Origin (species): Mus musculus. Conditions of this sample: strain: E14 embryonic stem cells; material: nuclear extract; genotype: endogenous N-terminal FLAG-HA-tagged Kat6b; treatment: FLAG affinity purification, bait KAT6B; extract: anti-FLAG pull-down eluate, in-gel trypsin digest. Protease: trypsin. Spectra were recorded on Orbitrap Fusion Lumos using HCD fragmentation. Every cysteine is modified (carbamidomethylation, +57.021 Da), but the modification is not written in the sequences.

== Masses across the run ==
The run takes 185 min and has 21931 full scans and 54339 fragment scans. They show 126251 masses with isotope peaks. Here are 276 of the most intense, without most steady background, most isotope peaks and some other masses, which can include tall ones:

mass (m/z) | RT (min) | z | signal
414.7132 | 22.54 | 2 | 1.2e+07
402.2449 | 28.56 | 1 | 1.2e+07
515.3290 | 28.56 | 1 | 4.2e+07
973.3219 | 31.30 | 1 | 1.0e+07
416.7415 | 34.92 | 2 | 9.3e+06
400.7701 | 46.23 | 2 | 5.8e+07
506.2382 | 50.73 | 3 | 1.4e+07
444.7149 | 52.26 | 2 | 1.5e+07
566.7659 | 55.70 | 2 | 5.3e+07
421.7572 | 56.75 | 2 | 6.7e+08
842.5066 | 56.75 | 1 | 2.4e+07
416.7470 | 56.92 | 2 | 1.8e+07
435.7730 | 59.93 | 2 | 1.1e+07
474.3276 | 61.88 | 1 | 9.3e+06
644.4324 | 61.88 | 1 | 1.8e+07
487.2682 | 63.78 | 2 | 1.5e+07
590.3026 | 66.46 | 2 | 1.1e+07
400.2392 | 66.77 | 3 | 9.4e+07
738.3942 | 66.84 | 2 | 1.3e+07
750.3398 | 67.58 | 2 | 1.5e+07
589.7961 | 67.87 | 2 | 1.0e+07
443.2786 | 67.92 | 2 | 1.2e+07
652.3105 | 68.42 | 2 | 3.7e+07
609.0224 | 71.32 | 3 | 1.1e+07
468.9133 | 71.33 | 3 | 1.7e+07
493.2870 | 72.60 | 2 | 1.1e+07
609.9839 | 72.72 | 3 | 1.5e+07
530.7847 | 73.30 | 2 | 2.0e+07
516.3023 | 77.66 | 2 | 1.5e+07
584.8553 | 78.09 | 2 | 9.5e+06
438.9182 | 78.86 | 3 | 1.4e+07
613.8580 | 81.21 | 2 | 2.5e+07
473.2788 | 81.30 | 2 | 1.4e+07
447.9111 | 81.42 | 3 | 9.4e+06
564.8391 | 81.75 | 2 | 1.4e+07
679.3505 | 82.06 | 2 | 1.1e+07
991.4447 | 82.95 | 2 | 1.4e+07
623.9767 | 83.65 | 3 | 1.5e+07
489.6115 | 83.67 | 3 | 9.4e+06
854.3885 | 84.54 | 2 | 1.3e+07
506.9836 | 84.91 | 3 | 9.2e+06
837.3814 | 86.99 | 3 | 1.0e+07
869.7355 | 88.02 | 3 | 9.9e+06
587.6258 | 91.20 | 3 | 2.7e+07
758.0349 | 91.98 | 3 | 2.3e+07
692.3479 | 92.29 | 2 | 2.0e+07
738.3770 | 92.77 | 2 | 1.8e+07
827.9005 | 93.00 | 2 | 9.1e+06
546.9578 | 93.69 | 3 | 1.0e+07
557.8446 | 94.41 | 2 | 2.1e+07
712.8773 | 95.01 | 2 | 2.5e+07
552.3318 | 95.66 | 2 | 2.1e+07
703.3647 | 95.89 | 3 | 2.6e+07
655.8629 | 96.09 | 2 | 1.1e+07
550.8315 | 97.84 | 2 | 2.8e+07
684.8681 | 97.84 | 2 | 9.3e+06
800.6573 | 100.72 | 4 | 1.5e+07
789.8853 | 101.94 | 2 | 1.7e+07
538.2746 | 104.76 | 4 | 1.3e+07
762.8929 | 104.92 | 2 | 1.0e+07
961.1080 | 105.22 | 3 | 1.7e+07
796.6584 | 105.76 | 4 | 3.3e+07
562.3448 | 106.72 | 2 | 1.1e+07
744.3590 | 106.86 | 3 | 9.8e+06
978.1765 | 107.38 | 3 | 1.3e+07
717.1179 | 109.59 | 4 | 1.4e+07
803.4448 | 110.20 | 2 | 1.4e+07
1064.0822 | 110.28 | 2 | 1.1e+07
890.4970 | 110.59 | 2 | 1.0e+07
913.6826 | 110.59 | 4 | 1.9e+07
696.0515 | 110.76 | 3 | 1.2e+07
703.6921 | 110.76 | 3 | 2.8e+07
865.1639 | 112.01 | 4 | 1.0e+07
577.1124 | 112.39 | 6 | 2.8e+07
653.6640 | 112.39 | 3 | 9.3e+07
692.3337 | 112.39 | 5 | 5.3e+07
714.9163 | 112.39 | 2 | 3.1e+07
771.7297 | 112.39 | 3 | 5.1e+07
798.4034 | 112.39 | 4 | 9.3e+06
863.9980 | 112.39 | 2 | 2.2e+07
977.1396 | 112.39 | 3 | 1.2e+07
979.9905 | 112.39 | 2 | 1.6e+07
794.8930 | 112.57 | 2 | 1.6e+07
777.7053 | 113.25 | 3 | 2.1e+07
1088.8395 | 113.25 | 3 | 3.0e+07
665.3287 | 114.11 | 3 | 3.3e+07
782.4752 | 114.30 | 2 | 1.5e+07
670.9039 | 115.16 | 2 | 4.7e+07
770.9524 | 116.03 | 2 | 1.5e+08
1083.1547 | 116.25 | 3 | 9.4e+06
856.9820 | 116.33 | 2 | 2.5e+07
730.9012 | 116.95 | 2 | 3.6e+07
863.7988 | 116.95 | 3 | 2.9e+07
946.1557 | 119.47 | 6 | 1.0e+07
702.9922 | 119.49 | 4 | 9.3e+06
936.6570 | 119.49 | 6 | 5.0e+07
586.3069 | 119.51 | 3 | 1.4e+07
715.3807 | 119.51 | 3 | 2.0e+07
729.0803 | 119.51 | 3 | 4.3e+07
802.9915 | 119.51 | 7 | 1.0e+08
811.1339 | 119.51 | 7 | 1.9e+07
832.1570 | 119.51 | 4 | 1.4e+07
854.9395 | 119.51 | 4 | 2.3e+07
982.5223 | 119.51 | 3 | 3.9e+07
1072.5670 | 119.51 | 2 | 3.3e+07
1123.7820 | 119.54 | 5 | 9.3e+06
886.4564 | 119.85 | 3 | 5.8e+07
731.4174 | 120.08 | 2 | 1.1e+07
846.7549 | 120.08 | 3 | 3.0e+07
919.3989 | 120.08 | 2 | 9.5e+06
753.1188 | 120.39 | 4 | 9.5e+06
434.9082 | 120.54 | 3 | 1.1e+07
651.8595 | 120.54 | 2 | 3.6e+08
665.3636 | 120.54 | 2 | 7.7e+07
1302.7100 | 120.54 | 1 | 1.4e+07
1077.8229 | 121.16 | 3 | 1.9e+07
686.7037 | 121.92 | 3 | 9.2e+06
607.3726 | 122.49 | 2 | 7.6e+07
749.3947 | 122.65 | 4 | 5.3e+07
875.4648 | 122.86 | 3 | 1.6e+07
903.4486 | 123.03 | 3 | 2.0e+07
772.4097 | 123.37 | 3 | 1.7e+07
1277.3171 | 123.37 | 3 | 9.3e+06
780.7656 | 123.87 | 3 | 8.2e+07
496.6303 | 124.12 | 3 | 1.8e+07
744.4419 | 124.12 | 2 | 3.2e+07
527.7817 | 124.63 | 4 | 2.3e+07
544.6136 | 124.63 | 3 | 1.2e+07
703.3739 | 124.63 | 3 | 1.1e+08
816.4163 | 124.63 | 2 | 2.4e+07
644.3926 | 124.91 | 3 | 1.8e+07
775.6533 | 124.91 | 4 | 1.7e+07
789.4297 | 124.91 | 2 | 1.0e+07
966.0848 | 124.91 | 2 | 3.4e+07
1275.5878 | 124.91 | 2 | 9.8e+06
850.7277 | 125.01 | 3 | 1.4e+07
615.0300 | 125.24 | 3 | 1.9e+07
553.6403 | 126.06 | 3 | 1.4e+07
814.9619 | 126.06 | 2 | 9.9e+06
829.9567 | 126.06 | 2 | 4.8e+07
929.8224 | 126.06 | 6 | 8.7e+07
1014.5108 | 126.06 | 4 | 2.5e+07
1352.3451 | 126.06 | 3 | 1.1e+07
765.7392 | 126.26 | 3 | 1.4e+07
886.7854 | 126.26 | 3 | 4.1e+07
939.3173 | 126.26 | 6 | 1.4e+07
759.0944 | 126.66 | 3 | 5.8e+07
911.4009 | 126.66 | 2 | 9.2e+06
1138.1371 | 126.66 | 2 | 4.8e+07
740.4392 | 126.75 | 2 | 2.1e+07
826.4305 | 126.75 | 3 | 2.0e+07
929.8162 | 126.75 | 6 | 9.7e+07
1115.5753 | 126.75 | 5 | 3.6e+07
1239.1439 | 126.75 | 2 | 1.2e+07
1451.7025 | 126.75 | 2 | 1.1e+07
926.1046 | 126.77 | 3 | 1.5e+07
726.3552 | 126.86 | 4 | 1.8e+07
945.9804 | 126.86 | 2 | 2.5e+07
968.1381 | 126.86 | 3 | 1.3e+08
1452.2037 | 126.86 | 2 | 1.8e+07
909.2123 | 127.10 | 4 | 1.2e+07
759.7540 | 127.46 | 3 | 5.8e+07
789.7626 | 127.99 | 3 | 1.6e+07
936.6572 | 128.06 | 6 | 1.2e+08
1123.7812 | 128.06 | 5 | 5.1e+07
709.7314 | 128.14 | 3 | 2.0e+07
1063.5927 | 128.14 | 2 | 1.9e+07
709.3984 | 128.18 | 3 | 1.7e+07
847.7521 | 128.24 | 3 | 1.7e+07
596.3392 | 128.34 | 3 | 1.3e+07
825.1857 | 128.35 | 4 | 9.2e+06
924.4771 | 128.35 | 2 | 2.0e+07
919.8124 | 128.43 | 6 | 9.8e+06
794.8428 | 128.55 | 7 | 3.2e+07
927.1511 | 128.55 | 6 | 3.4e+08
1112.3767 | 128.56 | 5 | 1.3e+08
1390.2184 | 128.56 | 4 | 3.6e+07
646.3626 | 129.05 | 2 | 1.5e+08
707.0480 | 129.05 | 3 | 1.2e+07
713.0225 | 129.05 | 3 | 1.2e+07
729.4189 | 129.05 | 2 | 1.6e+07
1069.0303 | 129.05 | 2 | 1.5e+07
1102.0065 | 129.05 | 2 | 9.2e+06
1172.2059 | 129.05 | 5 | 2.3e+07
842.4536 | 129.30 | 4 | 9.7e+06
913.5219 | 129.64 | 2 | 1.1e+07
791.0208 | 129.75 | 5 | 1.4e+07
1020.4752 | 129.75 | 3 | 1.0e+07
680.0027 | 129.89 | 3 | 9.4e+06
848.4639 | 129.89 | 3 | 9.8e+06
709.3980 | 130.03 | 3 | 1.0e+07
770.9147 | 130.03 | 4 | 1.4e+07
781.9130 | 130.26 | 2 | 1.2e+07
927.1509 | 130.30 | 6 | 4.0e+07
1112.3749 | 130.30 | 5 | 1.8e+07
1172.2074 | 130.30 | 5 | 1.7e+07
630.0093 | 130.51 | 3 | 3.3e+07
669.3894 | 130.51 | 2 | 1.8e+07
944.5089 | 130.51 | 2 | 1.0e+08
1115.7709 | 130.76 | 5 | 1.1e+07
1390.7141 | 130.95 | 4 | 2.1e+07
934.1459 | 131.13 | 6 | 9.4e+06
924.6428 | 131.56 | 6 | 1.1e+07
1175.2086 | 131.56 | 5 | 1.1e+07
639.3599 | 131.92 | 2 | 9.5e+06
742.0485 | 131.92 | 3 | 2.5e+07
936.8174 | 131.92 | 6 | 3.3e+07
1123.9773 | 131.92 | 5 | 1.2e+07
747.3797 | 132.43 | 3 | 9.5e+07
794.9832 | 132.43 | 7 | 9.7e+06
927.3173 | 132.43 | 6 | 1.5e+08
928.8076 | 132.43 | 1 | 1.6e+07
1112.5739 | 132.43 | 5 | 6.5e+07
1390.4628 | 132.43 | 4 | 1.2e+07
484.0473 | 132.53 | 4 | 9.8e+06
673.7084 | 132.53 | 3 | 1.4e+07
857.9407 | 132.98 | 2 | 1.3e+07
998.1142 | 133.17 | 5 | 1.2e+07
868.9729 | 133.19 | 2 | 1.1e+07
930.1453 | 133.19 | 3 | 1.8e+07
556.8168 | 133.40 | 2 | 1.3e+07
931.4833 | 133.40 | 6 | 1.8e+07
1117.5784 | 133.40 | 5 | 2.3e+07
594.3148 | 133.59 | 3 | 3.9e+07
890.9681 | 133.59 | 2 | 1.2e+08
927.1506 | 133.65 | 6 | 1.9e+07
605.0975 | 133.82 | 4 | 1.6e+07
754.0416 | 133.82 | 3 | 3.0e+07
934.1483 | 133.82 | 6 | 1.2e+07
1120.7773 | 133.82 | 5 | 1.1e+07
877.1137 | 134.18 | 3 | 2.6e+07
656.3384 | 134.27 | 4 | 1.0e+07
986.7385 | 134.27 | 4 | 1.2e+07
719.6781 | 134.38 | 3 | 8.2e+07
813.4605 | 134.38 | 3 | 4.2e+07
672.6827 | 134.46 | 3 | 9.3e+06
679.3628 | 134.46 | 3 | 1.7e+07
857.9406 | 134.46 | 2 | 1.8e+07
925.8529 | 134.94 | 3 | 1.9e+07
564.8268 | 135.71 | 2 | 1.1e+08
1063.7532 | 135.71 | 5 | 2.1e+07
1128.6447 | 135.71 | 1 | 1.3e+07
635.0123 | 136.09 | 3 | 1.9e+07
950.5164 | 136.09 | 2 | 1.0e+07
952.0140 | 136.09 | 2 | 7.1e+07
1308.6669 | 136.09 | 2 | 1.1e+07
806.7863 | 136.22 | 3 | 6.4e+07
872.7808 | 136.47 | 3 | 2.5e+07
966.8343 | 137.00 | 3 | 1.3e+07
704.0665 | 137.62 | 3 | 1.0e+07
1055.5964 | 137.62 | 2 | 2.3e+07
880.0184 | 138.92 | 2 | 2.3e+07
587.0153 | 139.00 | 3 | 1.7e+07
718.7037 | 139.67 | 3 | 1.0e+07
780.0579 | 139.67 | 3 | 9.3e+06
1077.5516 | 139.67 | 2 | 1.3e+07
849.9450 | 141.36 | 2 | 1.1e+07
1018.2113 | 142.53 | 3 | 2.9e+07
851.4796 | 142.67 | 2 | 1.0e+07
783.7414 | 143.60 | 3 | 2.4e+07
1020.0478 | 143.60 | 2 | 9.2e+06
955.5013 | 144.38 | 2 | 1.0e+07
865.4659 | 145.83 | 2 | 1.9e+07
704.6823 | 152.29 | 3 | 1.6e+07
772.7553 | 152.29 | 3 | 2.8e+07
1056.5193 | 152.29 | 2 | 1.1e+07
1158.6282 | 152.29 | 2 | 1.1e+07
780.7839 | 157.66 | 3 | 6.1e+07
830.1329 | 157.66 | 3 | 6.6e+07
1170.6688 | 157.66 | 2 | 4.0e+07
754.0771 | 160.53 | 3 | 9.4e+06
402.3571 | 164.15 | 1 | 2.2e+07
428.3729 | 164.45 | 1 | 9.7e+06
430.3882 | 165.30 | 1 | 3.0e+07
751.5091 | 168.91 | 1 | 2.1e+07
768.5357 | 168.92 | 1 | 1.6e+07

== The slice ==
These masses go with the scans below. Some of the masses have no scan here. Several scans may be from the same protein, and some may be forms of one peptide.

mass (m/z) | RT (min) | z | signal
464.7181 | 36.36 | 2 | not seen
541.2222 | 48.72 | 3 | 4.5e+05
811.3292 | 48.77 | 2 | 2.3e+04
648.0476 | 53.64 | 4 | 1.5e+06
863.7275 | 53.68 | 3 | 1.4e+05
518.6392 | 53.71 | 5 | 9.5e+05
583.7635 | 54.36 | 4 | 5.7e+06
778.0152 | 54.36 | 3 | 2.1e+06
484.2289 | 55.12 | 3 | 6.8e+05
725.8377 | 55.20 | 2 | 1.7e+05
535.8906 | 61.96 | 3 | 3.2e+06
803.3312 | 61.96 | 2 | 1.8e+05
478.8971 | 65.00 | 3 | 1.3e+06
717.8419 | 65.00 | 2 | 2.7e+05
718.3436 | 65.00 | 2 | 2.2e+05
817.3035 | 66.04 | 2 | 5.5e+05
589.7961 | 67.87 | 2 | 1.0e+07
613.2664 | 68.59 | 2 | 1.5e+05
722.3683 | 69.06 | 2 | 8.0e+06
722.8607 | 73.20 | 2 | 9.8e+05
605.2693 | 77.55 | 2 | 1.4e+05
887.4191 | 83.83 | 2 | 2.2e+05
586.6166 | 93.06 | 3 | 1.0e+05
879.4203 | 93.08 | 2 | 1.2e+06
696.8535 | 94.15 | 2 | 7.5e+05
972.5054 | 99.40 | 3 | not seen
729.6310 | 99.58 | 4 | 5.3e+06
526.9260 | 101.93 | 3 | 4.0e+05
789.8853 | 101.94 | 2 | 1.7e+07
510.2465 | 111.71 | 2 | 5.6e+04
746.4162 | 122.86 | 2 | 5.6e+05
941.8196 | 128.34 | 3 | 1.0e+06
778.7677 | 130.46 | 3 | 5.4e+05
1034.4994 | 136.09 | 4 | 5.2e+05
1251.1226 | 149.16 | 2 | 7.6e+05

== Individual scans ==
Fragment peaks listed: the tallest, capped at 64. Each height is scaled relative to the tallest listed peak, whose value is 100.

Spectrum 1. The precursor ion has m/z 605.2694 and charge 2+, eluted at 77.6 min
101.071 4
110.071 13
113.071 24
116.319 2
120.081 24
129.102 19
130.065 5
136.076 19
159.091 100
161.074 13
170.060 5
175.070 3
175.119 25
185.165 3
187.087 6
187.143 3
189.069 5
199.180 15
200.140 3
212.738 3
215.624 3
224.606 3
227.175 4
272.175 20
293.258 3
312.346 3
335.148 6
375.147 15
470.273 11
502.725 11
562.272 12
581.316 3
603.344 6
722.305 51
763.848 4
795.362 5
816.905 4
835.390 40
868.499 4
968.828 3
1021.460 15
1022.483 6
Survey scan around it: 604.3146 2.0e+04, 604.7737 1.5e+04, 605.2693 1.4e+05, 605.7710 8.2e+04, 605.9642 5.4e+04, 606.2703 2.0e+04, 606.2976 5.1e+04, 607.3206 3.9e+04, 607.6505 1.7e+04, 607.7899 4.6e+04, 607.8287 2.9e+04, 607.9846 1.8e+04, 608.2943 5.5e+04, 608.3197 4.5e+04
Top candidate: GMWICQVCR
Match probability: 0.99
Competing matches: none in contention
From: Histone acetyltransferase KAT6B (Kat6b, Q8BRB7)
Peaks accounted for: 101.07 (immonium Q) | 159.09 (immonium W) | 161.07 (a(2)) | 175.12 (y(1)) | 189.07 (b(2)) | 335.15 (y(2)) | 375.15 (b(3)) | 502.73 (y(7)-17(2+)) | 562.27 (y(4)) | 722.31 (y(5)) | 835.39 (y(6)) | 1021.46 (y(7))

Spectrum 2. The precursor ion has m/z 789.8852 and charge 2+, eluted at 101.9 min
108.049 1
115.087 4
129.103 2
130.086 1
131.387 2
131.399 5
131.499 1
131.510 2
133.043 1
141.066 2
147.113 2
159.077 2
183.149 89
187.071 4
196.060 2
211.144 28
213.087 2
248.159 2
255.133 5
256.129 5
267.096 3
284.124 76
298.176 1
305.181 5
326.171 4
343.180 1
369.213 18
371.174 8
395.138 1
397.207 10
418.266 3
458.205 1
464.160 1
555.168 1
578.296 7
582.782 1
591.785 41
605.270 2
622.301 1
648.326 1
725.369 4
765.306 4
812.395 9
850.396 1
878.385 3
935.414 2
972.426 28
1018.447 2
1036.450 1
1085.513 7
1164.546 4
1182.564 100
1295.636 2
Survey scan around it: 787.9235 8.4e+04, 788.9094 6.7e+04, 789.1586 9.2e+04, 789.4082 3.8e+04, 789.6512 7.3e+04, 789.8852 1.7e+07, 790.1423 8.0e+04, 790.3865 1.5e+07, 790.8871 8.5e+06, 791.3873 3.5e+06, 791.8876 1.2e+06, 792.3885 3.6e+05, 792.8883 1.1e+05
Top candidate: ADPIPICSFCLGTK
Match probability: 0.99
Competing matches: none in contention
From: Histone acetyltransferase KAT6B (Kat6b, Q8BRB7)
Peaks accounted for: 129.10 (y(1)-18) | 130.09 (y(1)-17) | 133.04 (immonium C(cam)) | 147.11 (y(1)) | 159.08 (a(2)) | 183.15 (internal-PI-28) | 187.07 (b(2)) | 211.14 (internal-PI) | 213.09 (internal-DP) | 248.16 (y(2)) | 256.13 (a(3)) | 284.12 (b(3)) | 305.18 (y(3)) | 326.17 (internal-DPI) | 369.21 (a(4)) | 371.17 (internal-PIC) | 395.14 (internal-CSF) | 397.21 (b(4)) | 418.27 (y(4)) | 458.21 (internal-PICS) | 555.17 (internal-CSFC) | 578.30 (y(5)) | 582.78 (y(10)-18(2+)) | 591.79 (y(10)(2+)) | 605.27 (internal-PICSF) | 648.33 (y(11)(2+)) | 725.37 (y(6)) | 765.31 (internal-PICSFC) | 812.40 (y(7)) | 972.43 (y(8)) | 1085.51 (y(9)) | 1164.55 (y(10)-18) | 1182.56 (y(10)) | 1295.64 (y(11))

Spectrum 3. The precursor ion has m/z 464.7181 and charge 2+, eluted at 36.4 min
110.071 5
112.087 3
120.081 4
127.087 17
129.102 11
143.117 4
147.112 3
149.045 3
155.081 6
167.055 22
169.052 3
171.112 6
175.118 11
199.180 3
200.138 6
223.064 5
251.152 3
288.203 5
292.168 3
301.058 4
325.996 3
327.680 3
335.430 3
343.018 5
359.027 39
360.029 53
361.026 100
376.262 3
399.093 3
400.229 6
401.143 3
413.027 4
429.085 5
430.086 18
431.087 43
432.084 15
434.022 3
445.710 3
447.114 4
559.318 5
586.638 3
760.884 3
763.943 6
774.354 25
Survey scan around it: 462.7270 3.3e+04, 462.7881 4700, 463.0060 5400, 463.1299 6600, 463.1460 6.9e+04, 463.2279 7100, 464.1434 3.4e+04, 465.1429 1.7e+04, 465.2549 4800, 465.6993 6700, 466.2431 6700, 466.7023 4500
Top candidate: GPPCNDLR
Match probability: 0.90
Competing matches: none in contention
From: Histone acetyltransferase KAT6B (Kat6b, Q8BRB7)
Peaks accounted for: 112.09 (immonium R-17) | 127.09 (a(2)) | 155.08 (b(2)) | 175.12 (y(1)) | 288.20 (y(2)) | 774.35 (y(6))

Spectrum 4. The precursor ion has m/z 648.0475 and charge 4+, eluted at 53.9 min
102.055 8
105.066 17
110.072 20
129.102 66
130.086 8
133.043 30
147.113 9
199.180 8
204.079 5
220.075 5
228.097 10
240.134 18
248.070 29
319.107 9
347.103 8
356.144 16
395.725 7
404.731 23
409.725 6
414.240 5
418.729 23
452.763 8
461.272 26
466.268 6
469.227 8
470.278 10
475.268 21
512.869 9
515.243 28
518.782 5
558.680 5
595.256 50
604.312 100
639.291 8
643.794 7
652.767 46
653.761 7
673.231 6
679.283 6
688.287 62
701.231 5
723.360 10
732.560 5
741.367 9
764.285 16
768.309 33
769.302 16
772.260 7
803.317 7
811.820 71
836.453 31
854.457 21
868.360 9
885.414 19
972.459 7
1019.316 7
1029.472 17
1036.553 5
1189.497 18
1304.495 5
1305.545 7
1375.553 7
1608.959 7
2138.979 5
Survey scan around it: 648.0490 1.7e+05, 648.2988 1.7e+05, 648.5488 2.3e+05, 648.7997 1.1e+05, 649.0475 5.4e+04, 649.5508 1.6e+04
Top candidate: EKKPEELLSCADCGSSGHPSCLK
Match probability: 0.99
Competing matches: none in contention
From: Histone acetyltransferase KAT6B (Kat6b, Q8BRB7)
Peaks accounted for: 102.06 (a(1)) | 110.07 (immonium H) | 129.10 (y(1)-18) | 130.09 (y(1)-17) | 133.04 (immonium C(cam)) | 147.11 (y(1)) | 220.08 (internal-SC-28) | 240.13 (b(2)-18) | 248.07 (internal-SC) | 319.11 (internal-SCA) | 347.10 (internal-CAD) | 356.14 (internal-PEE) | 418.73 (b(7)-18(2+)) | 466.27 (b(4)-17) | 469.23 (internal-PEEL) | 475.27 (b(8)-18(2+)) | 515.24 (y(10)(2+)) | 518.78 (b(9)-18(2+)) | 595.26 (y(11)(2+)) | 604.31 (y(5)) | 643.79 (p-17(4+)) | 652.77 (y(12)(2+)) | 679.28 (y(13)-18(2+)) | 688.29 (y(13)(2+)) | 723.36 (b(6)-18) | 741.37 (b(6)) | 768.31 (y(14)(2+)) | 803.32 (y(15)-17(2+)) | 811.82 (y(15)(2+)) | 836.45 (b(7)-18) | 854.46 (b(7)) | 868.36 (y(16)(2+)) | 885.41 (y(8)) | 972.46 (y(9)) | 1029.47 (y(10)) | 1036.55 (b(9)-18) | 1189.50 (y(11)) | 1375.55 (y(13))

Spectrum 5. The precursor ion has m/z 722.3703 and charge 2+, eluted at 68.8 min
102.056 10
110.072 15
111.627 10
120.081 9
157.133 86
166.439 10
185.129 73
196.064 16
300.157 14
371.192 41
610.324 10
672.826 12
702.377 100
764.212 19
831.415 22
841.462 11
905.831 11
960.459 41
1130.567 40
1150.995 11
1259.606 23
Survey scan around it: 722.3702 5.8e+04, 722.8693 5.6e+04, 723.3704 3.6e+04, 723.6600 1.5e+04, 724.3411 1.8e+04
Top candidate: AIEGLEEPNGSSLK
Match probability: 0.90
Competing matches: none in contention
From: Histone acetyltransferase KAT6B (Kat6b, Q8BRB7)
Peaks accounted for: 102.06 (immonium E) | 157.13 (a(2)) | 185.13 (b(2)) | 300.16 (internal-IEG) | 371.19 (b(4)) | 702.38 (y(7)) | 831.42 (y(8)) | 960.46 (y(9)) | 1130.57 (y(11)) | 1259.61 (y(12))

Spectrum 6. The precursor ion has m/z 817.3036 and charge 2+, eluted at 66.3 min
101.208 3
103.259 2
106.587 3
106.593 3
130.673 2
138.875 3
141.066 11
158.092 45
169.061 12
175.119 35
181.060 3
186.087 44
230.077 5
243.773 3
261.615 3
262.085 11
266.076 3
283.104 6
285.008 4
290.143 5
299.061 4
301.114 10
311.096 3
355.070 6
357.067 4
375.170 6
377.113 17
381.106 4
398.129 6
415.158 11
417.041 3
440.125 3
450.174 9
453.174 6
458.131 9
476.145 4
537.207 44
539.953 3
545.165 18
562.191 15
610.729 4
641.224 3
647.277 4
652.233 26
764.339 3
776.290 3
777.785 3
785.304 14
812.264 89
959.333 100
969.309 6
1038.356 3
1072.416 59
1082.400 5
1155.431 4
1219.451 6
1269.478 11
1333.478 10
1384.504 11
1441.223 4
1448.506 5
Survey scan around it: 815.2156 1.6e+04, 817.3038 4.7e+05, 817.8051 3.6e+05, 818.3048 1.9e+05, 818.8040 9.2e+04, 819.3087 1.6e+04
Top candidate: NADNM[Oxidation]LFCDSCDR
Match probability: 0.99
Competing matches: none in contention
From: Histone acetyltransferase KAT6B (Kat6b, Q8BRB7) (or a close relative)
Peaks accounted for: 158.09 (a(2)) | 169.06 (b(2)-17) | 175.12 (y(1)) | 186.09 (b(2)) | 230.08 (internal-DN) | 262.09 (internal-NM[Oxidation]) | 283.10 (b(3)-18) | 290.14 (y(2)) | 301.11 (b(3)) | 375.17 (internal-NM[Oxidation]L) | 377.11 (internal-DNM[Oxidation]) | 398.13 (b(4)-17) | 415.16 (b(4)) | 450.17 (y(3)) | 537.21 (y(4)) | 545.17 (b(5)-17) | 562.19 (b(5)) | 652.23 (y(5)) | 785.30 (p-64(2+)) | 812.26 (y(6)) | 959.33 (y(7)) | 1072.42 (y(8)) | 1219.45 (y(9))

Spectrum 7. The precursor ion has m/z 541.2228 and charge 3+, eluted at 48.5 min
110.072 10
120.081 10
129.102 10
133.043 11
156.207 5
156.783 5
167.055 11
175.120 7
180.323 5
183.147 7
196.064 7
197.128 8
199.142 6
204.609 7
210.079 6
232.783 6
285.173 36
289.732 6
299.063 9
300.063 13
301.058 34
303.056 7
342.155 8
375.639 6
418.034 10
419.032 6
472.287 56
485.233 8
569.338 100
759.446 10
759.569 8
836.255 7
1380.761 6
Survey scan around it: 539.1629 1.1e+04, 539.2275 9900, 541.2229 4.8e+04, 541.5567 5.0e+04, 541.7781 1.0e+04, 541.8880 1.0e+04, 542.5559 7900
Top candidate: GFHM[Oxidation]ECCDPPLSR
Match probability: 0.90
Competing matches: none in contention
From: Histone acetyltransferase KAT6B (Kat6b, Q8BRB7)
Peaks accounted for: 110.07 (immonium H) | 120.08 (immonium F) | 133.04 (immonium C(cam)) | 175.12 (y(1)) | 285.17 (y(5)(2+)) | 342.16 (b(3)) | 472.29 (y(4)) | 569.34 (y(5))

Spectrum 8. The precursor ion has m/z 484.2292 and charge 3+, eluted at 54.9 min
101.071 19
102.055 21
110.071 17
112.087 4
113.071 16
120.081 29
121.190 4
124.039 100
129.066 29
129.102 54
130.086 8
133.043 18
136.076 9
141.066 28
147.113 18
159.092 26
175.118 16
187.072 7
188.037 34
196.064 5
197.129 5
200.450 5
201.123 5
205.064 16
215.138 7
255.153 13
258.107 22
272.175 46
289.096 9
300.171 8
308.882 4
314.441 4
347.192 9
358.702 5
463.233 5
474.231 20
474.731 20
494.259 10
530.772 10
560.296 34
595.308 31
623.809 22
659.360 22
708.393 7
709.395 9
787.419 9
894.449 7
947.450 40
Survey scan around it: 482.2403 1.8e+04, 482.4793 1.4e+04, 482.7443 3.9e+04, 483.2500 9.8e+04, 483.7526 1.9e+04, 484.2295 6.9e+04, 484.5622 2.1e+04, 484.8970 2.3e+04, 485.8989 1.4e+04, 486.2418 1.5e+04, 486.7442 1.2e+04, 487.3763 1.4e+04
Top candidate: GM[Oxidation]WICQVCRPK
Match probability: 0.99
Competing matches: none in contention
From: Histone acetyltransferase KAT6B (Kat6b, Q8BRB7)
Peaks accounted for: 101.07 (immonium Q) | 112.09 (immonium R-17) | 129.10 (y(1)-18) | 130.09 (y(1)-17) | 133.04 (immonium C(cam)) | 141.07 (b(2)-64) | 147.11 (y(1)) | 159.09 (immonium W) | 205.06 (b(2)) | 474.23 (y(7)(2+)) | 474.73 (y(7)(2+) 13C) | 530.77 (y(8)(2+)) | 560.30 (y(4)) | 623.81 (y(9)(2+)) | 659.36 (y(5)) | 787.42 (y(6)) | 947.45 (y(7))
Looks chimeric with: AGEITFAEK (2+), giving 129.07 (b(2)) | 258.11 (b(3)) | 347.19 (y(3)) | 494.26 (y(4)) | 595.31 (y(5)) | 708.39 (y(6)) | 894.45 (y(8))

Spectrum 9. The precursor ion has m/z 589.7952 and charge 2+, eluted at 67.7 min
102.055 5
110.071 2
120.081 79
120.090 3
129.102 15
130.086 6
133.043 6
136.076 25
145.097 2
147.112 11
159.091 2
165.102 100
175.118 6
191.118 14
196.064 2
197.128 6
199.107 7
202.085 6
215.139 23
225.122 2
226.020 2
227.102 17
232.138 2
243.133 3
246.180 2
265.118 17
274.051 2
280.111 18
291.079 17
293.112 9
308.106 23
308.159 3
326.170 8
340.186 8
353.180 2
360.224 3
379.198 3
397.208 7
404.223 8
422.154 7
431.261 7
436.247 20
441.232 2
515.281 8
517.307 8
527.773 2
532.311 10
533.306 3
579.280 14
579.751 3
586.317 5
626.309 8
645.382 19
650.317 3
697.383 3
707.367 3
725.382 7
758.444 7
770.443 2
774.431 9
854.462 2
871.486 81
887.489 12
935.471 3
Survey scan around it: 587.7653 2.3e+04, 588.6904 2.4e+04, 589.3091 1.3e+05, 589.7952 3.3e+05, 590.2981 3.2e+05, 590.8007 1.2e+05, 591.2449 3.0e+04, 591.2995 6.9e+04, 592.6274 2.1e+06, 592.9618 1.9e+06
Top candidate: FCPELTANVK
Match probability: 0.99
Competing matches: none in contention
From: Histone acetyltransferase KAT6B (Kat6b, Q8BRB7)
Peaks accounted for: 102.06 (immonium E) | 120.08 (immonium F) | 129.10 (y(1)-18) | 130.09 (y(1)-17) | 133.04 (immonium C(cam)) | 147.11 (y(1)) | 197.13 (internal-LT-18) | 199.11 (internal-PE-28) | 215.14 (internal-LT) | 225.12 (internal-EL-18) | 227.10 (internal-PE) | 243.13 (internal-EL) | 246.18 (y(2)) | 280.11 (a(2)) | 308.11 (b(2)) | 340.19 (internal-PEL) | 360.22 (y(3)) | 431.26 (y(4)) | 436.25 (y(8)(2+)) | 441.23 (internal-PELT) | 515.28 (y(5)-17) | 532.31 (y(5)) | 626.31 (internal-PELTAN) | 774.43 (y(7)) | 854.46 (y(8)-17) | 871.49 (y(8))

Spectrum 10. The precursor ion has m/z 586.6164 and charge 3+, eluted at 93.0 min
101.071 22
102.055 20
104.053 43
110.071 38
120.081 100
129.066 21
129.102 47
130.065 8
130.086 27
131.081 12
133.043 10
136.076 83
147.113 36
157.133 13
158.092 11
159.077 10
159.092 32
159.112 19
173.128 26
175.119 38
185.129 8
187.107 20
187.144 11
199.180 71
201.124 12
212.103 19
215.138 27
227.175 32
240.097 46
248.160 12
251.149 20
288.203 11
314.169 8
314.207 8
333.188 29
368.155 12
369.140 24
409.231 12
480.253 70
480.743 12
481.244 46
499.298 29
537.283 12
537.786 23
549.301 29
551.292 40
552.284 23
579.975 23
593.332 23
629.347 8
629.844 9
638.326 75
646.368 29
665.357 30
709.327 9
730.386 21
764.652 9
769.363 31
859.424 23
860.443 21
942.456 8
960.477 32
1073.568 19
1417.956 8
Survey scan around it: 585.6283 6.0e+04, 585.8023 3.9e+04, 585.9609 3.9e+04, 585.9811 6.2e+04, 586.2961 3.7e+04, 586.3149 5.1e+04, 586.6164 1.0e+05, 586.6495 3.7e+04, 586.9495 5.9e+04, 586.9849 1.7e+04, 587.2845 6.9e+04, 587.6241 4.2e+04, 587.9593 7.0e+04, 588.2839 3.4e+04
Top candidate: LLSVTSDEGSMSAFTGR
Match probability: 0.99
Competing matches: none in contention
From: Histone acetyltransferase KAT6B (Kat6b, Q8BRB7)
Peaks accounted for: 102.06 (immonium E) | 104.05 (immonium M) | 120.08 (immonium F) | 158.09 (y(1)-17) | 175.12 (y(1)) | 199.18 (a(2)) | 227.18 (b(2)) | 314.21 (b(3)) | 333.19 (y(3)) | 480.25 (y(4)) | 551.29 (y(5)) | 638.33 (y(6)) | 769.36 (y(7))
Looks chimeric with: QQEIALITEHLMTTK (3+), giving 147.11 (y(1)) | 248.16 (y(2)) | 593.33 (y(5)) | 730.39 (y(6)) | 960.48 (y(8)) | 1073.57 (y(9))

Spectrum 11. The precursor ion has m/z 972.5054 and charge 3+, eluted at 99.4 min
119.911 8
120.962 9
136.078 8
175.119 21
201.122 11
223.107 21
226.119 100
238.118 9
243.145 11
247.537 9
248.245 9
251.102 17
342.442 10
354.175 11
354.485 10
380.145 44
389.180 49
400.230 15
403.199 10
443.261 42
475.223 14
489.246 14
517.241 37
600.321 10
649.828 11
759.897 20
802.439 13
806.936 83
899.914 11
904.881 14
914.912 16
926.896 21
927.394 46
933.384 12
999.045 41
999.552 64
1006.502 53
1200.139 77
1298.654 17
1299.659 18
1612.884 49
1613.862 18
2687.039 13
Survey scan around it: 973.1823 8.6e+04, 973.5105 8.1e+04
Top candidate: GAPQYPSAFPSSLPPVSLLPHEKDQPR
Match probability: 0.90
Competing matches: none in contention
From: Histone acetyltransferase KAT6B (Kat6b, Q8BRB7)
Peaks accounted for: 136.08 (immonium Y) | 175.12 (y(1)) | 201.12 (internal-SL) | 226.12 (b(3)) | 354.18 (b(4)) | 389.18 (internal-PQY) | 400.23 (y(3)) | 403.20 (internal-PSAF) | 489.25 (a(5)) | 517.24 (b(5)) | 806.94 (y(14)(2+)) | 999.05 (y(18)(2+)) | 999.55 (y(18)(2+) 13C) | 1006.50 (y(8)) | 1200.14 (y(22)(2+)) | 1612.88 (y(14))

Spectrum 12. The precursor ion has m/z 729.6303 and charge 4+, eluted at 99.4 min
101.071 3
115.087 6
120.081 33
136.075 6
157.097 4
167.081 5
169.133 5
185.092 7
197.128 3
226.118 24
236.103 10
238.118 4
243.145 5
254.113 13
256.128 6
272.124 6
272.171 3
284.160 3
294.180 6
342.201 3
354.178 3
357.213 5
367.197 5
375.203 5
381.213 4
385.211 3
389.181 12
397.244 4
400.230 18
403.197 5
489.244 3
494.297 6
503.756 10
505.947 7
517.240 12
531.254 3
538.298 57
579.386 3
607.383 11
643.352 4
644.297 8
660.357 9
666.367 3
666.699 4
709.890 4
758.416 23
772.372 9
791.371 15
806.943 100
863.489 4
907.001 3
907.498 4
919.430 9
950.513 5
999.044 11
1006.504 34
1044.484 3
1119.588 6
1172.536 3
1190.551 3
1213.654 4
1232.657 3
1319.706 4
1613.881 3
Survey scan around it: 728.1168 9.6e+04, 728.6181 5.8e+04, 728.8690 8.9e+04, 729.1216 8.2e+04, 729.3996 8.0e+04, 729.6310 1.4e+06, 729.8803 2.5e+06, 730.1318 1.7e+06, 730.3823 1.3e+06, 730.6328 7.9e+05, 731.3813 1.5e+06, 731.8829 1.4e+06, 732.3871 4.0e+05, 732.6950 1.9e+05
The same neutral mass as scan 11, at another charge and at about the same time. Recurring here: that scan's b(3), b(4), b(5), y(3), y(8), y(14)(2+) and y(18)(2+).
Top candidate: GAPQYPSAFPSSLPPVSLLPHEKDQPR
Match probability: 0.99
Competing matches: none in contention
From: Histone acetyltransferase KAT6B (Kat6b, Q8BRB7)
Peaks accounted for: 101.07 (a(2)) | 120.08 (immonium F) | 136.08 (immonium Y) | 157.10 (internal-PS-28) | 167.08 (internal-PS-18) | 169.13 (internal-PV-28) | 185.09 (internal-PS) | 197.13 (internal-PV) | 226.12 (b(3)) | 238.12 (internal-PSA-18) | 254.11 (internal-PSS-18) | 256.13 (internal-PSA) | 272.12 (internal-PSS) | 272.17 (y(2)) | 284.16 (internal-PVS) | 294.18 (internal-PPV) | 354.18 (b(4)) | 381.21 (internal-PPVS) | 385.21 (internal-PSSL) | 389.18 (internal-PQY) | 397.24 (internal-PVSL) | 400.23 (y(3)) | 403.20 (internal-PSAF) | 489.24 (a(5)) | 494.30 (internal-PPVSL) | 503.76 (y(8)(2+)) | 505.95 (y(13)(3+)) | 517.24 (b(5)) | 538.30 (y(14)(3+)) | 607.38 (internal-PPVSLL) | 643.35 (y(5)) | 660.36 (y(11)(2+)) | 666.37 (y(18)(3+)) | 666.70 (y(18)(3+) 13C) | 709.89 (y(12)(2+)) | 758.42 (y(13)(2+)) | 806.94 (y(14)(2+)) | 863.49 (y(15)(2+)) | 907.00 (y(16)(2+)) | 907.50 (y(16)(2+) 13C) | 919.43 (b(9)) | 950.51 (y(17)(2+)) | 999.04 (y(18)(2+)) | 1006.50 (y(8)) | 1119.59 (y(9)) | 1172.54 (b(12)-18) | 1190.55 (b(12)) | 1319.71 (y(11))

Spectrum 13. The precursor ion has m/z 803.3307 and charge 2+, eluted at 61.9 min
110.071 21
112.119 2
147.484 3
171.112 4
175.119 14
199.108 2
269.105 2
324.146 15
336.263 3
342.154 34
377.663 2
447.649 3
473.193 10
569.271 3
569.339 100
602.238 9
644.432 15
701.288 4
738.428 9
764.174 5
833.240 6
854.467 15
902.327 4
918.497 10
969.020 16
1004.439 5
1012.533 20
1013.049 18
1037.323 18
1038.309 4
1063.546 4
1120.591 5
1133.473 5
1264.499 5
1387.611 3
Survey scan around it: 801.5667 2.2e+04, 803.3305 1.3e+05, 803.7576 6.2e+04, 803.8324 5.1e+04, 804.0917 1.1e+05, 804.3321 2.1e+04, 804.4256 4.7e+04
Compared with scan 7, the neutral mass is about 16.00 Da lighter. Shared peaks include scan 7's b(3), y(1) and y(5).
Top candidate: GFHMECCDPPLSR
Match probability: 0.99
Competing matches: none in contention
From: Histone acetyltransferase KAT6B (Kat6b, Q8BRB7)
Peaks accounted for: 110.07 (immonium H) | 175.12 (y(1)) | 269.11 (internal-HM) | 324.15 (b(3)-18) | 342.15 (b(3)) | 473.19 (b(4)) | 569.34 (y(5)) | 602.24 (b(5)) | 701.29 (y(11)(2+)) | 1004.44 (y(8)) | 1037.32 (b(8)) | 1133.47 (y(9)) | 1264.50 (y(10))

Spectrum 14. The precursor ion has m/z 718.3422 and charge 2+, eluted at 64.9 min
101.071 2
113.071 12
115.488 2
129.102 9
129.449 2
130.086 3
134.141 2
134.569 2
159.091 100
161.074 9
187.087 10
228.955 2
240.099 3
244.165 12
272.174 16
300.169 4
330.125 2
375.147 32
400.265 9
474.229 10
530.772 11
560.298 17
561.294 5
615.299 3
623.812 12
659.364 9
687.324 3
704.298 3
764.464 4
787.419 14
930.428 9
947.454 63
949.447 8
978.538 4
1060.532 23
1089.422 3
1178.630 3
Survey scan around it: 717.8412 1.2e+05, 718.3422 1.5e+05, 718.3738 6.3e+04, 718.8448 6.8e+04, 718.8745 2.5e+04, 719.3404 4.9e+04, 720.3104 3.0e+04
Top candidate: GMWICQVCRPK picked at isotope +1
Match probability: 0.99
Competing matches: none in contention
From: Histone acetyltransferase KAT6B (Kat6b, Q8BRB7)
Peaks accounted for: 101.07 (immonium Q) | 129.10 (y(1)-18) | 130.09 (y(1)-17) | 159.09 (immonium W) | 161.07 (a(2)) | 244.17 (y(2)) | 272.17 (internal-WI-28) | 300.17 (internal-WI) | 375.15 (b(3)) | 400.27 (y(3)) | 474.23 (y(7)(2+)) | 530.77 (y(8)(2+)) | 560.30 (y(4)) | 615.30 (y(9)-17(2+)) | 623.81 (y(9)(2+)) | 659.36 (y(5)) | 787.42 (y(6)) | 930.43 (y(7)-17) | 947.45 (y(7)) | 1060.53 (y(8))

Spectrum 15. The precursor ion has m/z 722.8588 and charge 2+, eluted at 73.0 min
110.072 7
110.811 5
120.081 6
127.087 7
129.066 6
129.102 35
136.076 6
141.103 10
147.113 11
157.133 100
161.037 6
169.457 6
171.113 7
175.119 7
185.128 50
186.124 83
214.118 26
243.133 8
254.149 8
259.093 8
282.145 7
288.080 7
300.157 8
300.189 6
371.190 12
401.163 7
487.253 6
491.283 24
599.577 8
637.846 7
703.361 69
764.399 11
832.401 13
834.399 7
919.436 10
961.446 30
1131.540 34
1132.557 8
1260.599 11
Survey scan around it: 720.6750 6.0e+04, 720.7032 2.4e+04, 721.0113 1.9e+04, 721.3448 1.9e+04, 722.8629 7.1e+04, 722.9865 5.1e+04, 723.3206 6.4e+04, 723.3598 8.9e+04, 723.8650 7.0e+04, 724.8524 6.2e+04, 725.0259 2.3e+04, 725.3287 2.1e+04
Compared with scan 5, this peptide measures about 0.98 Da heavier. Recurring here: scan 5's b(2) and b(4). Moved by the same mass: scan 5's y(7) to 703.36, y(8) to 832.40, y(9) to 961.45, y(11) to 1131.54, y(12) to 1260.60.
Top candidate: AIEGLEEPN[Deamidated]GSSLK
Match probability: 0.98
Competing matches: none in contention
From: Histone acetyltransferase KAT6B (Kat6b, Q8BRB7)
Peaks accounted for: 129.10 (y(1)-18) | 147.11 (y(1)) | 157.13 (a(2)) | 171.11 (internal-GL) | 185.13 (b(2)) | 243.13 (internal-IE) | 259.09 (internal-EE) | 282.15 (internal-IEG-18) | 300.16 (internal-IEG) | 371.19 (b(4)) | 491.28 (y(5)) | 703.36 (y(7)) | 832.40 (y(8)) | 961.45 (y(9)) | 1131.54 (y(11)) | 1260.60 (y(12))

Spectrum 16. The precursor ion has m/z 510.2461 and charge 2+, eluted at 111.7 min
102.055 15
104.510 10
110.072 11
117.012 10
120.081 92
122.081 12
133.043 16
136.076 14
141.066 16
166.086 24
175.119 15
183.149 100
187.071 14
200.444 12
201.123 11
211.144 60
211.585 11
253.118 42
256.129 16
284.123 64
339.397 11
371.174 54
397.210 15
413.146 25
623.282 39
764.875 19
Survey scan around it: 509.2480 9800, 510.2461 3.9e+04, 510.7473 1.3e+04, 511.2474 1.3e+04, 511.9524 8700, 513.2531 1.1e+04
Against scan 2, the neutral mass is about 559.28 Da lighter. Recurring here: that scan's b(2), b(3) and b(4). Shifted by that mass: scan 2's y(6) to 166.09 (y(1) here), y(7) to 253.12 (y(2) here), y(8) to 413.15 (y(3) here), y(10) to 623.28 (y(5) here).
Top candidate: ADPIPICSF
Match probability: 0.99
Competing matches: none in contention
From: Histone acetyltransferase KAT6B (Kat6b, Q8BRB7)
Peaks accounted for: 120.08 (immonium F) | 133.04 (immonium C(cam)) | 166.09 (y(1)) | 183.15 (internal-PI-28) | 187.07 (b(2)) | 211.14 (internal-PI) | 253.12 (y(2)) | 256.13 (a(3)) | 284.12 (b(3)) | 371.17 (internal-PIC) | 397.21 (b(4)) | 413.15 (y(3)) | 623.28 (y(5))

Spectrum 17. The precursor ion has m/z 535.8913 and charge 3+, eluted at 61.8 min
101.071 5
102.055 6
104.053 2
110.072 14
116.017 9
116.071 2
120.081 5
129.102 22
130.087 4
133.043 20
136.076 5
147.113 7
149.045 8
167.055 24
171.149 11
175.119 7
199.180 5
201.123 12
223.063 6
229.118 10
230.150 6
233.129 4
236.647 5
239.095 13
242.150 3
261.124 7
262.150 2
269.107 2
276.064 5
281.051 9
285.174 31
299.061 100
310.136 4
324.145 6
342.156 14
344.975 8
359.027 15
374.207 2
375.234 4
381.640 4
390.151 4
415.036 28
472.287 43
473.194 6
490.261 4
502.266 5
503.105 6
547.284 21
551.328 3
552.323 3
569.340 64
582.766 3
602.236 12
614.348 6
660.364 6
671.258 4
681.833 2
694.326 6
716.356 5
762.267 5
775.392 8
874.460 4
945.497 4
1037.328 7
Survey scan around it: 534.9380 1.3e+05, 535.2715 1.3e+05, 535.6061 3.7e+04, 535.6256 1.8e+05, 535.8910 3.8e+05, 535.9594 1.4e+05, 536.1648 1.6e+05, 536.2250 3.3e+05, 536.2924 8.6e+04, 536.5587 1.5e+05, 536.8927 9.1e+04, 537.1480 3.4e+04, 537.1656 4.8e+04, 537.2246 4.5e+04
Same neutral mass as scan 13, at another charge and at about the same time. Shared peaks include scan 13's b(3), b(4), b(5), b(8), y(1) and y(5).
Top candidate: GFHMECCDPPLSR
Match probability: 0.99
Competing matches: none in contention
From: Histone acetyltransferase KAT6B (Kat6b, Q8BRB7)
Peaks accounted for: 102.06 (immonium E) | 104.05 (immonium M) | 110.07 (immonium H) | 120.08 (immonium F) | 133.04 (immonium C(cam)) | 175.12 (y(1)) | 236.65 (y(4)(2+)) | 262.15 (y(2)) | 285.17 (y(5)(2+)) | 324.15 (b(3)-18) | 342.16 (b(3)) | 375.23 (y(3)) | 381.64 (b(6)(2+)) | 472.29 (y(4)) | 473.19 (b(4)) | 551.33 (y(5)-18) | 569.34 (y(5)) | 602.24 (b(5)) | 762.27 (b(6)) | 1037.33 (b(8))
Looks chimeric with: TKPYIQVDIGGGQTK (3+), giving 147.11 (y(1)) | 230.15 (b(2)) | 490.26 (y(5)) | 547.28 (y(6)) | 660.36 (y(7)) | 775.39 (y(8)) | 874.46 (y(9)) | 945.50 (b(8))

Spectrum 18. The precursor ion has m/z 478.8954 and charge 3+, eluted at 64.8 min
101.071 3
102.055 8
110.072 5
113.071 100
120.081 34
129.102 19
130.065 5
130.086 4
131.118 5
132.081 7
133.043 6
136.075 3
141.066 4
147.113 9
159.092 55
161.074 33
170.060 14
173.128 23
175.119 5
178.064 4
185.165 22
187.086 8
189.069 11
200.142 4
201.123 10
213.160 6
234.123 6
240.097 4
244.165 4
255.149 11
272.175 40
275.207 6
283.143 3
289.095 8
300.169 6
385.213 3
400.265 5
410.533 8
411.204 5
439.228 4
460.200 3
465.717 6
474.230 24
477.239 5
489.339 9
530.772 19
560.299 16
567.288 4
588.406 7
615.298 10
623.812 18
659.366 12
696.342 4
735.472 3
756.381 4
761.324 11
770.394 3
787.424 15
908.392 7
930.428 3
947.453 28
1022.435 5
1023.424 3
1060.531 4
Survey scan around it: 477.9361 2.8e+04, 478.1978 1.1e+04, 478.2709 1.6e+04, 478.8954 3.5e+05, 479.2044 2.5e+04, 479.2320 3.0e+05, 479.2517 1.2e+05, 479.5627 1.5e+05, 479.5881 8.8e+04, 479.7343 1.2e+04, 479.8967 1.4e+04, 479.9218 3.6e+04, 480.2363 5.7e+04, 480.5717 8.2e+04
Compared with scan 8, the neutral mass is about 16.00 Da lighter. Recurring here: scan 8's y(1), y(4), y(5), y(6), y(7), y(7)(2+), y(8)(2+) and y(9)(2+). Shifted by that mass: scan 8's b(2) to 189.07.
Top candidate: GMWICQVCRPK
Match probability: 0.99
Competing matches: none in contention
From: Histone acetyltransferase KAT6B (Kat6b, Q8BRB7)
Peaks accounted for: 101.07 (immonium Q) | 129.10 (y(1)-18) | 130.09 (y(1)-17) | 133.04 (immonium C(cam)) | 147.11 (y(1)) | 159.09 (immonium W) | 161.07 (a(2)) | 189.07 (b(2)) | 244.17 (y(2)) | 400.27 (y(3)) | 460.20 (internal-WIC) | 465.72 (y(7)-17(2+)) | 474.23 (y(7)(2+)) | 530.77 (y(8)(2+)) | 560.30 (y(4)) | 615.30 (y(9)-17(2+)) | 623.81 (y(9)(2+)) | 659.37 (y(5)) | 770.39 (y(6)-17) | 787.42 (y(6)) | 930.43 (y(7)-17) | 947.45 (y(7)) | 1060.53 (y(8))

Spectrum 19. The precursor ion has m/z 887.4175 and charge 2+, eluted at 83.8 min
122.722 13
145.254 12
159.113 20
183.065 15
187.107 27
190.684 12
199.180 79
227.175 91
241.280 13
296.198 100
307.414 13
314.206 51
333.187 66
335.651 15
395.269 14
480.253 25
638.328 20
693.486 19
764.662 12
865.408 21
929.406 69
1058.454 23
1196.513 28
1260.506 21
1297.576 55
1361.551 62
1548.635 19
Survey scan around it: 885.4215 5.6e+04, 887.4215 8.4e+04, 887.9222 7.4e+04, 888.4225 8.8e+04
Relative to scan 10, the neutral mass is about 15.99 Da heavier. The peaks in common include scan 10's b(2), b(3), y(3), y(4) and y(6).
Top candidate: LLSVTSDEGSM[Oxidation]SAFTGR
Match probability: 0.99
Competing matches: none in contention
From: Histone acetyltransferase KAT6B (Kat6b, Q8BRB7)
Peaks accounted for: 159.11 (internal-SV-28) | 187.11 (internal-SV) | 199.18 (a(2)) | 227.18 (b(2)) | 296.20 (b(3)-18) | 314.21 (b(3)) | 333.19 (y(3)) | 395.27 (b(4)-18) | 480.25 (y(4)) | 638.33 (y(6)) | 865.41 (y(9)-64) | 929.41 (y(9)) | 1058.45 (y(10)) | 1196.51 (y(12)-64) | 1260.51 (y(12)) | 1361.55 (y(13))

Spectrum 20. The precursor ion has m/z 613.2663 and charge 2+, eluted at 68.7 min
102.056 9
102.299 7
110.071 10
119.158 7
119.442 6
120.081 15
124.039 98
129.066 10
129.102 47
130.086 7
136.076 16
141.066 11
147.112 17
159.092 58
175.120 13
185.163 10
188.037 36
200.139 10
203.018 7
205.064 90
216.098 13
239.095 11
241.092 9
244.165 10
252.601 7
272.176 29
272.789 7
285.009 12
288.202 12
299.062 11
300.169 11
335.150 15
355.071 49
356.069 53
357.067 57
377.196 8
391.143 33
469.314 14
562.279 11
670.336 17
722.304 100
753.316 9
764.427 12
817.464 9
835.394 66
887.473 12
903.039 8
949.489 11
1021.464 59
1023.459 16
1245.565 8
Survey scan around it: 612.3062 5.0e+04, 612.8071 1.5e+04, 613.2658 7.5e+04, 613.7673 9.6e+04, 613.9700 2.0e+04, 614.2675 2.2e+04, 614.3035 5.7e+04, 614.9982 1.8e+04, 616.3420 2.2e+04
Against scan 1, the neutral mass is about 15.99 Da heavier. The peaks in common include that scan's y(1), y(2), y(4), y(5), y(6) and y(7). Shifted by that mass: that scan's b(2) to 205.06, b(3) to 391.14.
Top candidate: GM[Oxidation]WICQVCR
Match probability: 0.99
Competing matches: none in contention
From: Histone acetyltransferase KAT6B (Kat6b, Q8BRB7)
Peaks accounted for: 141.07 (b(2)-64) | 159.09 (immonium W) | 175.12 (y(1)) | 205.06 (b(2)) | 335.15 (y(2)) | 391.14 (b(3)) | 562.28 (y(4)) | 722.30 (y(5)) | 835.39 (y(6)) | 1021.46 (y(7))

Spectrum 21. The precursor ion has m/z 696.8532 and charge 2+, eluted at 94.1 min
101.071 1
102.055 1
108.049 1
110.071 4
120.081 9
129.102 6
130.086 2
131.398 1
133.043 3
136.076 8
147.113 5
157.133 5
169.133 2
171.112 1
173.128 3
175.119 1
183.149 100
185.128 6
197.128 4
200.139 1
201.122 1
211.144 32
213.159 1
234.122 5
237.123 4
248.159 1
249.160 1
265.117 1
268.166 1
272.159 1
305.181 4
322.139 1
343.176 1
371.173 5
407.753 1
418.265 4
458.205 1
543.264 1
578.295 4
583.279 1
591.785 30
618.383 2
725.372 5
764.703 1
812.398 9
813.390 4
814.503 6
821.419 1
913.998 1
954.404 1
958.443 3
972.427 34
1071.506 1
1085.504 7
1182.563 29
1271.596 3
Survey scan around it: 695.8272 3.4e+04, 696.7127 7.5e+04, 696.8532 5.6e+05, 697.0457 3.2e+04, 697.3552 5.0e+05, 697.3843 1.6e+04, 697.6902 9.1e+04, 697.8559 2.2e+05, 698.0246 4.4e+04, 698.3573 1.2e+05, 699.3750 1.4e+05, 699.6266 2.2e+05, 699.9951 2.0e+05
Against scan 2, the neutral mass is about 186.06 Da lighter. Shared peaks include scan 2's y(3), y(4), y(5), y(7), y(8), y(9), y(10) and y(10)(2+). Moved by the same mass: that scan's b(4) to 211.14 (b(2) here).
Top candidate: PIPICSFCLGTK
Match probability: 0.99
Competing matches: none in contention
From: Histone acetyltransferase KAT6B (Kat6b, Q8BRB7) (or a close relative)
Peaks accounted for: 120.08 (immonium F) | 129.10 (y(1)-18) | 130.09 (y(1)-17) | 133.04 (immonium C(cam)) | 147.11 (y(1)) | 171.11 (internal-LG) | 183.15 (a(2)) | 211.14 (b(2)) | 248.16 (y(2)) | 272.16 (internal-LGT) | 305.18 (y(3)) | 371.17 (internal-PIC) | 418.27 (y(4)) | 458.21 (internal-PICS) | 543.26 (y(9)(2+)) | 578.30 (y(5)) | 583.28 (y(10)-17(2+)) | 591.79 (y(10)(2+)) | 812.40 (y(7)) | 972.43 (y(8)) | 1085.50 (y(9)) | 1182.56 (y(10))

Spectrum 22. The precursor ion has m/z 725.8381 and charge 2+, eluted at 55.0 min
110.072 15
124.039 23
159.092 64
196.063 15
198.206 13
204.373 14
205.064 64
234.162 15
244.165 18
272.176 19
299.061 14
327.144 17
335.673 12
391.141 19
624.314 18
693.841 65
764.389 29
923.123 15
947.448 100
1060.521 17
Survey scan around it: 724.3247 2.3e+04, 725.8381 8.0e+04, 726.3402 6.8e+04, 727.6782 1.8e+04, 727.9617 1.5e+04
Compared with scan 18, this peptide measures about 16.00 Da heavier. The peaks in common include that scan's y(2), y(7) and y(8). Shifted by that mass: scan 18's b(2) to 205.06.
Top candidate: GM[Oxidation]WICQVCRPK
Match probability: 0.90
Competing matches: none in contention
From: Histone acetyltransferase KAT6B (Kat6b, Q8BRB7)
Peaks accounted for: 159.09 (immonium W) | 205.06 (b(2)) | 244.17 (y(2)) | 327.14 (b(3)-64) | 391.14 (b(3)) | 693.84 (p-64(2+)) | 947.45 (y(7)) | 1060.52 (y(8))

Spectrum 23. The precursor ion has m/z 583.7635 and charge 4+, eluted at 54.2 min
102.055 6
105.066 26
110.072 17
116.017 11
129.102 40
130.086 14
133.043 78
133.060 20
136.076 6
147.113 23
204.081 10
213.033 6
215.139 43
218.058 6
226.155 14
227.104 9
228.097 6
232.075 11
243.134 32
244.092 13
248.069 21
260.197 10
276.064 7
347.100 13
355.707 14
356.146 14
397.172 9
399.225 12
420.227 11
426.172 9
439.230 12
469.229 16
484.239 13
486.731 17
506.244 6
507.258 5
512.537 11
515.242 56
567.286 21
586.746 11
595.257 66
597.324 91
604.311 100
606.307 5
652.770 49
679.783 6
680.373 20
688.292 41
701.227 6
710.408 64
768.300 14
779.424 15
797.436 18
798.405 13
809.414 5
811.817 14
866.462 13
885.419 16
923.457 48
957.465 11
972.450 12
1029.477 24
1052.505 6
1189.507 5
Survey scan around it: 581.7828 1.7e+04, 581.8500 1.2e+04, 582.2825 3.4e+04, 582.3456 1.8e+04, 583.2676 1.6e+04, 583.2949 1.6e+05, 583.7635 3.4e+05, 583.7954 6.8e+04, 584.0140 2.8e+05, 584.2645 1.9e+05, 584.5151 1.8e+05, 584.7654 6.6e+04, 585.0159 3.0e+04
Compared with scan 4, the neutral mass is about 257.14 Da lighter. Recurring here: that scan's y(10), y(10)(2+), y(11), y(11)(2+), y(12)(2+), y(13)(2+), y(14)(2+) and y(15)(2+). Moved by the same mass: scan 4's b(6) to 484.24 (b(4) here), b(7) to 597.32 (b(5) here).
Top candidate: KPEELLSCADCGSSGHPSCLK
Match probability: 0.99
Competing matches: none in contention
From: Histone acetyltransferase KAT6B (Kat6b, Q8BRB7)
Peaks accounted for: 102.06 (immonium E) | 105.07 (b(2)-17(2+)) | 110.07 (immonium H) | 129.10 (y(1)-18) | 130.09 (y(1)-17) | 133.04 (immonium C(cam)) | 147.11 (y(1)) | 204.08 (internal-CA-28) | 215.14 (internal-EL-28) | 218.06 (internal-CG) | 226.16 (b(2)) | 227.10 (internal-PE) | 232.08 (internal-CA) | 243.13 (internal-EL) | 248.07 (internal-SC) | 260.20 (y(2)) | 276.06 (internal-DC) | 347.10 (internal-CAD) | 355.71 (b(6)(2+)) | 356.15 (internal-PEE) | 397.17 (y(11)(3+)) | 399.23 (b(7)(2+)) | 420.23 (y(3)) | 469.23 (internal-PEEL) | 484.24 (b(4)) | 486.73 (y(9)(2+)) | 506.24 (b(9)-17(2+)) | 507.26 (y(4)) | 512.54 (y(14)(3+)) | 515.24 (y(10)(2+)) | 586.75 (y(11)-17(2+)) | 595.26 (y(11)(2+)) | 597.32 (b(5)) | 604.31 (y(5)) | 652.77 (y(12)(2+)) | 688.29 (y(13)(2+)) | 710.41 (b(6)) | 768.30 (y(14)(2+)) | 779.42 (b(7)-18) | 797.44 (b(7)) | 811.82 (y(15)(2+)) | 885.42 (y(8)) | 957.47 (b(8)) | 972.45 (y(9)) | 1029.48 (y(10)) | 1189.51 (y(11))

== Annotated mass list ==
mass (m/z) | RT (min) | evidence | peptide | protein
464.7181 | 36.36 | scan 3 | GPPCNDLR | Kat6b
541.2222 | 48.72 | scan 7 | GFHM[Oxidation]ECCDPPLSR | Kat6b
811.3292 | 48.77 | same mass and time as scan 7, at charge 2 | GFHM[Oxidation]ECCDPPLSR | Kat6b
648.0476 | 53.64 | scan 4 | EKKPEELLSCADCGSSGHPSCLK | Kat6b
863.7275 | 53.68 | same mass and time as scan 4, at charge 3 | EKKPEELLSCADCGSSGHPSCLK | Kat6b
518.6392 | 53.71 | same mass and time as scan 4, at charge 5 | EKKPEELLSCADCGSSGHPSCLK | Kat6b
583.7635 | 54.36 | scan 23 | KPEELLSCADCGSSGHPSCLK | Kat6b
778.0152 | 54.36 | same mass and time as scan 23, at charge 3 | KPEELLSCADCGSSGHPSCLK | Kat6b
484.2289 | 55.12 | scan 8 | GM[Oxidation]WICQVCRPK | Kat6b
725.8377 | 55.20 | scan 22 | GM[Oxidation]WICQVCRPK | Kat6b
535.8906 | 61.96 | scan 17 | GFHMECCDPPLSR | Kat6b
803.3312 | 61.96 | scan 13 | GFHMECCDPPLSR | Kat6b
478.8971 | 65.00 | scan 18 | GMWICQVCRPK | Kat6b
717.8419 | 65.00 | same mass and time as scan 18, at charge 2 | GMWICQVCRPK | Kat6b
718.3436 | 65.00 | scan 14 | GMWICQVCRPK picked at isotope +1 | Kat6b
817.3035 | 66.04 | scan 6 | NADNM[Oxidation]LFCDSCDR | Kat6b (or a close relative)
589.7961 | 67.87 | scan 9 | FCPELTANVK | Kat6b
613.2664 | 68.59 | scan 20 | GM[Oxidation]WICQVCR | Kat6b
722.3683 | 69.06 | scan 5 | AIEGLEEPNGSSLK | Kat6b
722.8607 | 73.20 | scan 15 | AIEGLEEPN[Deamidated]GSSLK | Kat6b
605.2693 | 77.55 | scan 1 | GMWICQVCR | Kat6b
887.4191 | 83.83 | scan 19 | LLSVTSDEGSM[Oxidation]SAFTGR | Kat6b
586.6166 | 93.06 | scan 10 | LLSVTSDEGSMSAFTGR | Kat6b
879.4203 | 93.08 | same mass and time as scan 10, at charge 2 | LLSVTSDEGSMSAFTGR | Kat6b
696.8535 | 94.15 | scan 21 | PIPICSFCLGTK | Kat6b (or a close relative)
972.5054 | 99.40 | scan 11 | GAPQYPSAFPSSLPPVSLLPHEKDQPR | Kat6b
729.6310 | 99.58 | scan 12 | GAPQYPSAFPSSLPPVSLLPHEKDQPR | Kat6b
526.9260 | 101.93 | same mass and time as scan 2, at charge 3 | ADPIPICSFCLGTK | Kat6b
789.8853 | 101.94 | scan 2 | ADPIPICSFCLGTK | Kat6b
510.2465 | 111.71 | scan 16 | ADPIPICSF | Kat6b
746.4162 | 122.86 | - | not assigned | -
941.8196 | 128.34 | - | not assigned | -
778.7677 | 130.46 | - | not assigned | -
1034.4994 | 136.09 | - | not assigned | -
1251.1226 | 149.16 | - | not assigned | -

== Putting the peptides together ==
- Scans 1, 2, 3, 4, 5, 6, 7, 8, 9, 10, 11, 12, 13, 14, 15, 16, 17, 18, 19, 20, 21, 22 and 23: 14 peptides of Histone acetyltransferase KAT6B (Kat6b, Q8BRB7). These scans cover residues 97-104, 115-128, 184-224, 229-261, 282-307, 311-321 and 354-370 of its 1872 residues. 2 of the peptides could also come from a close relative.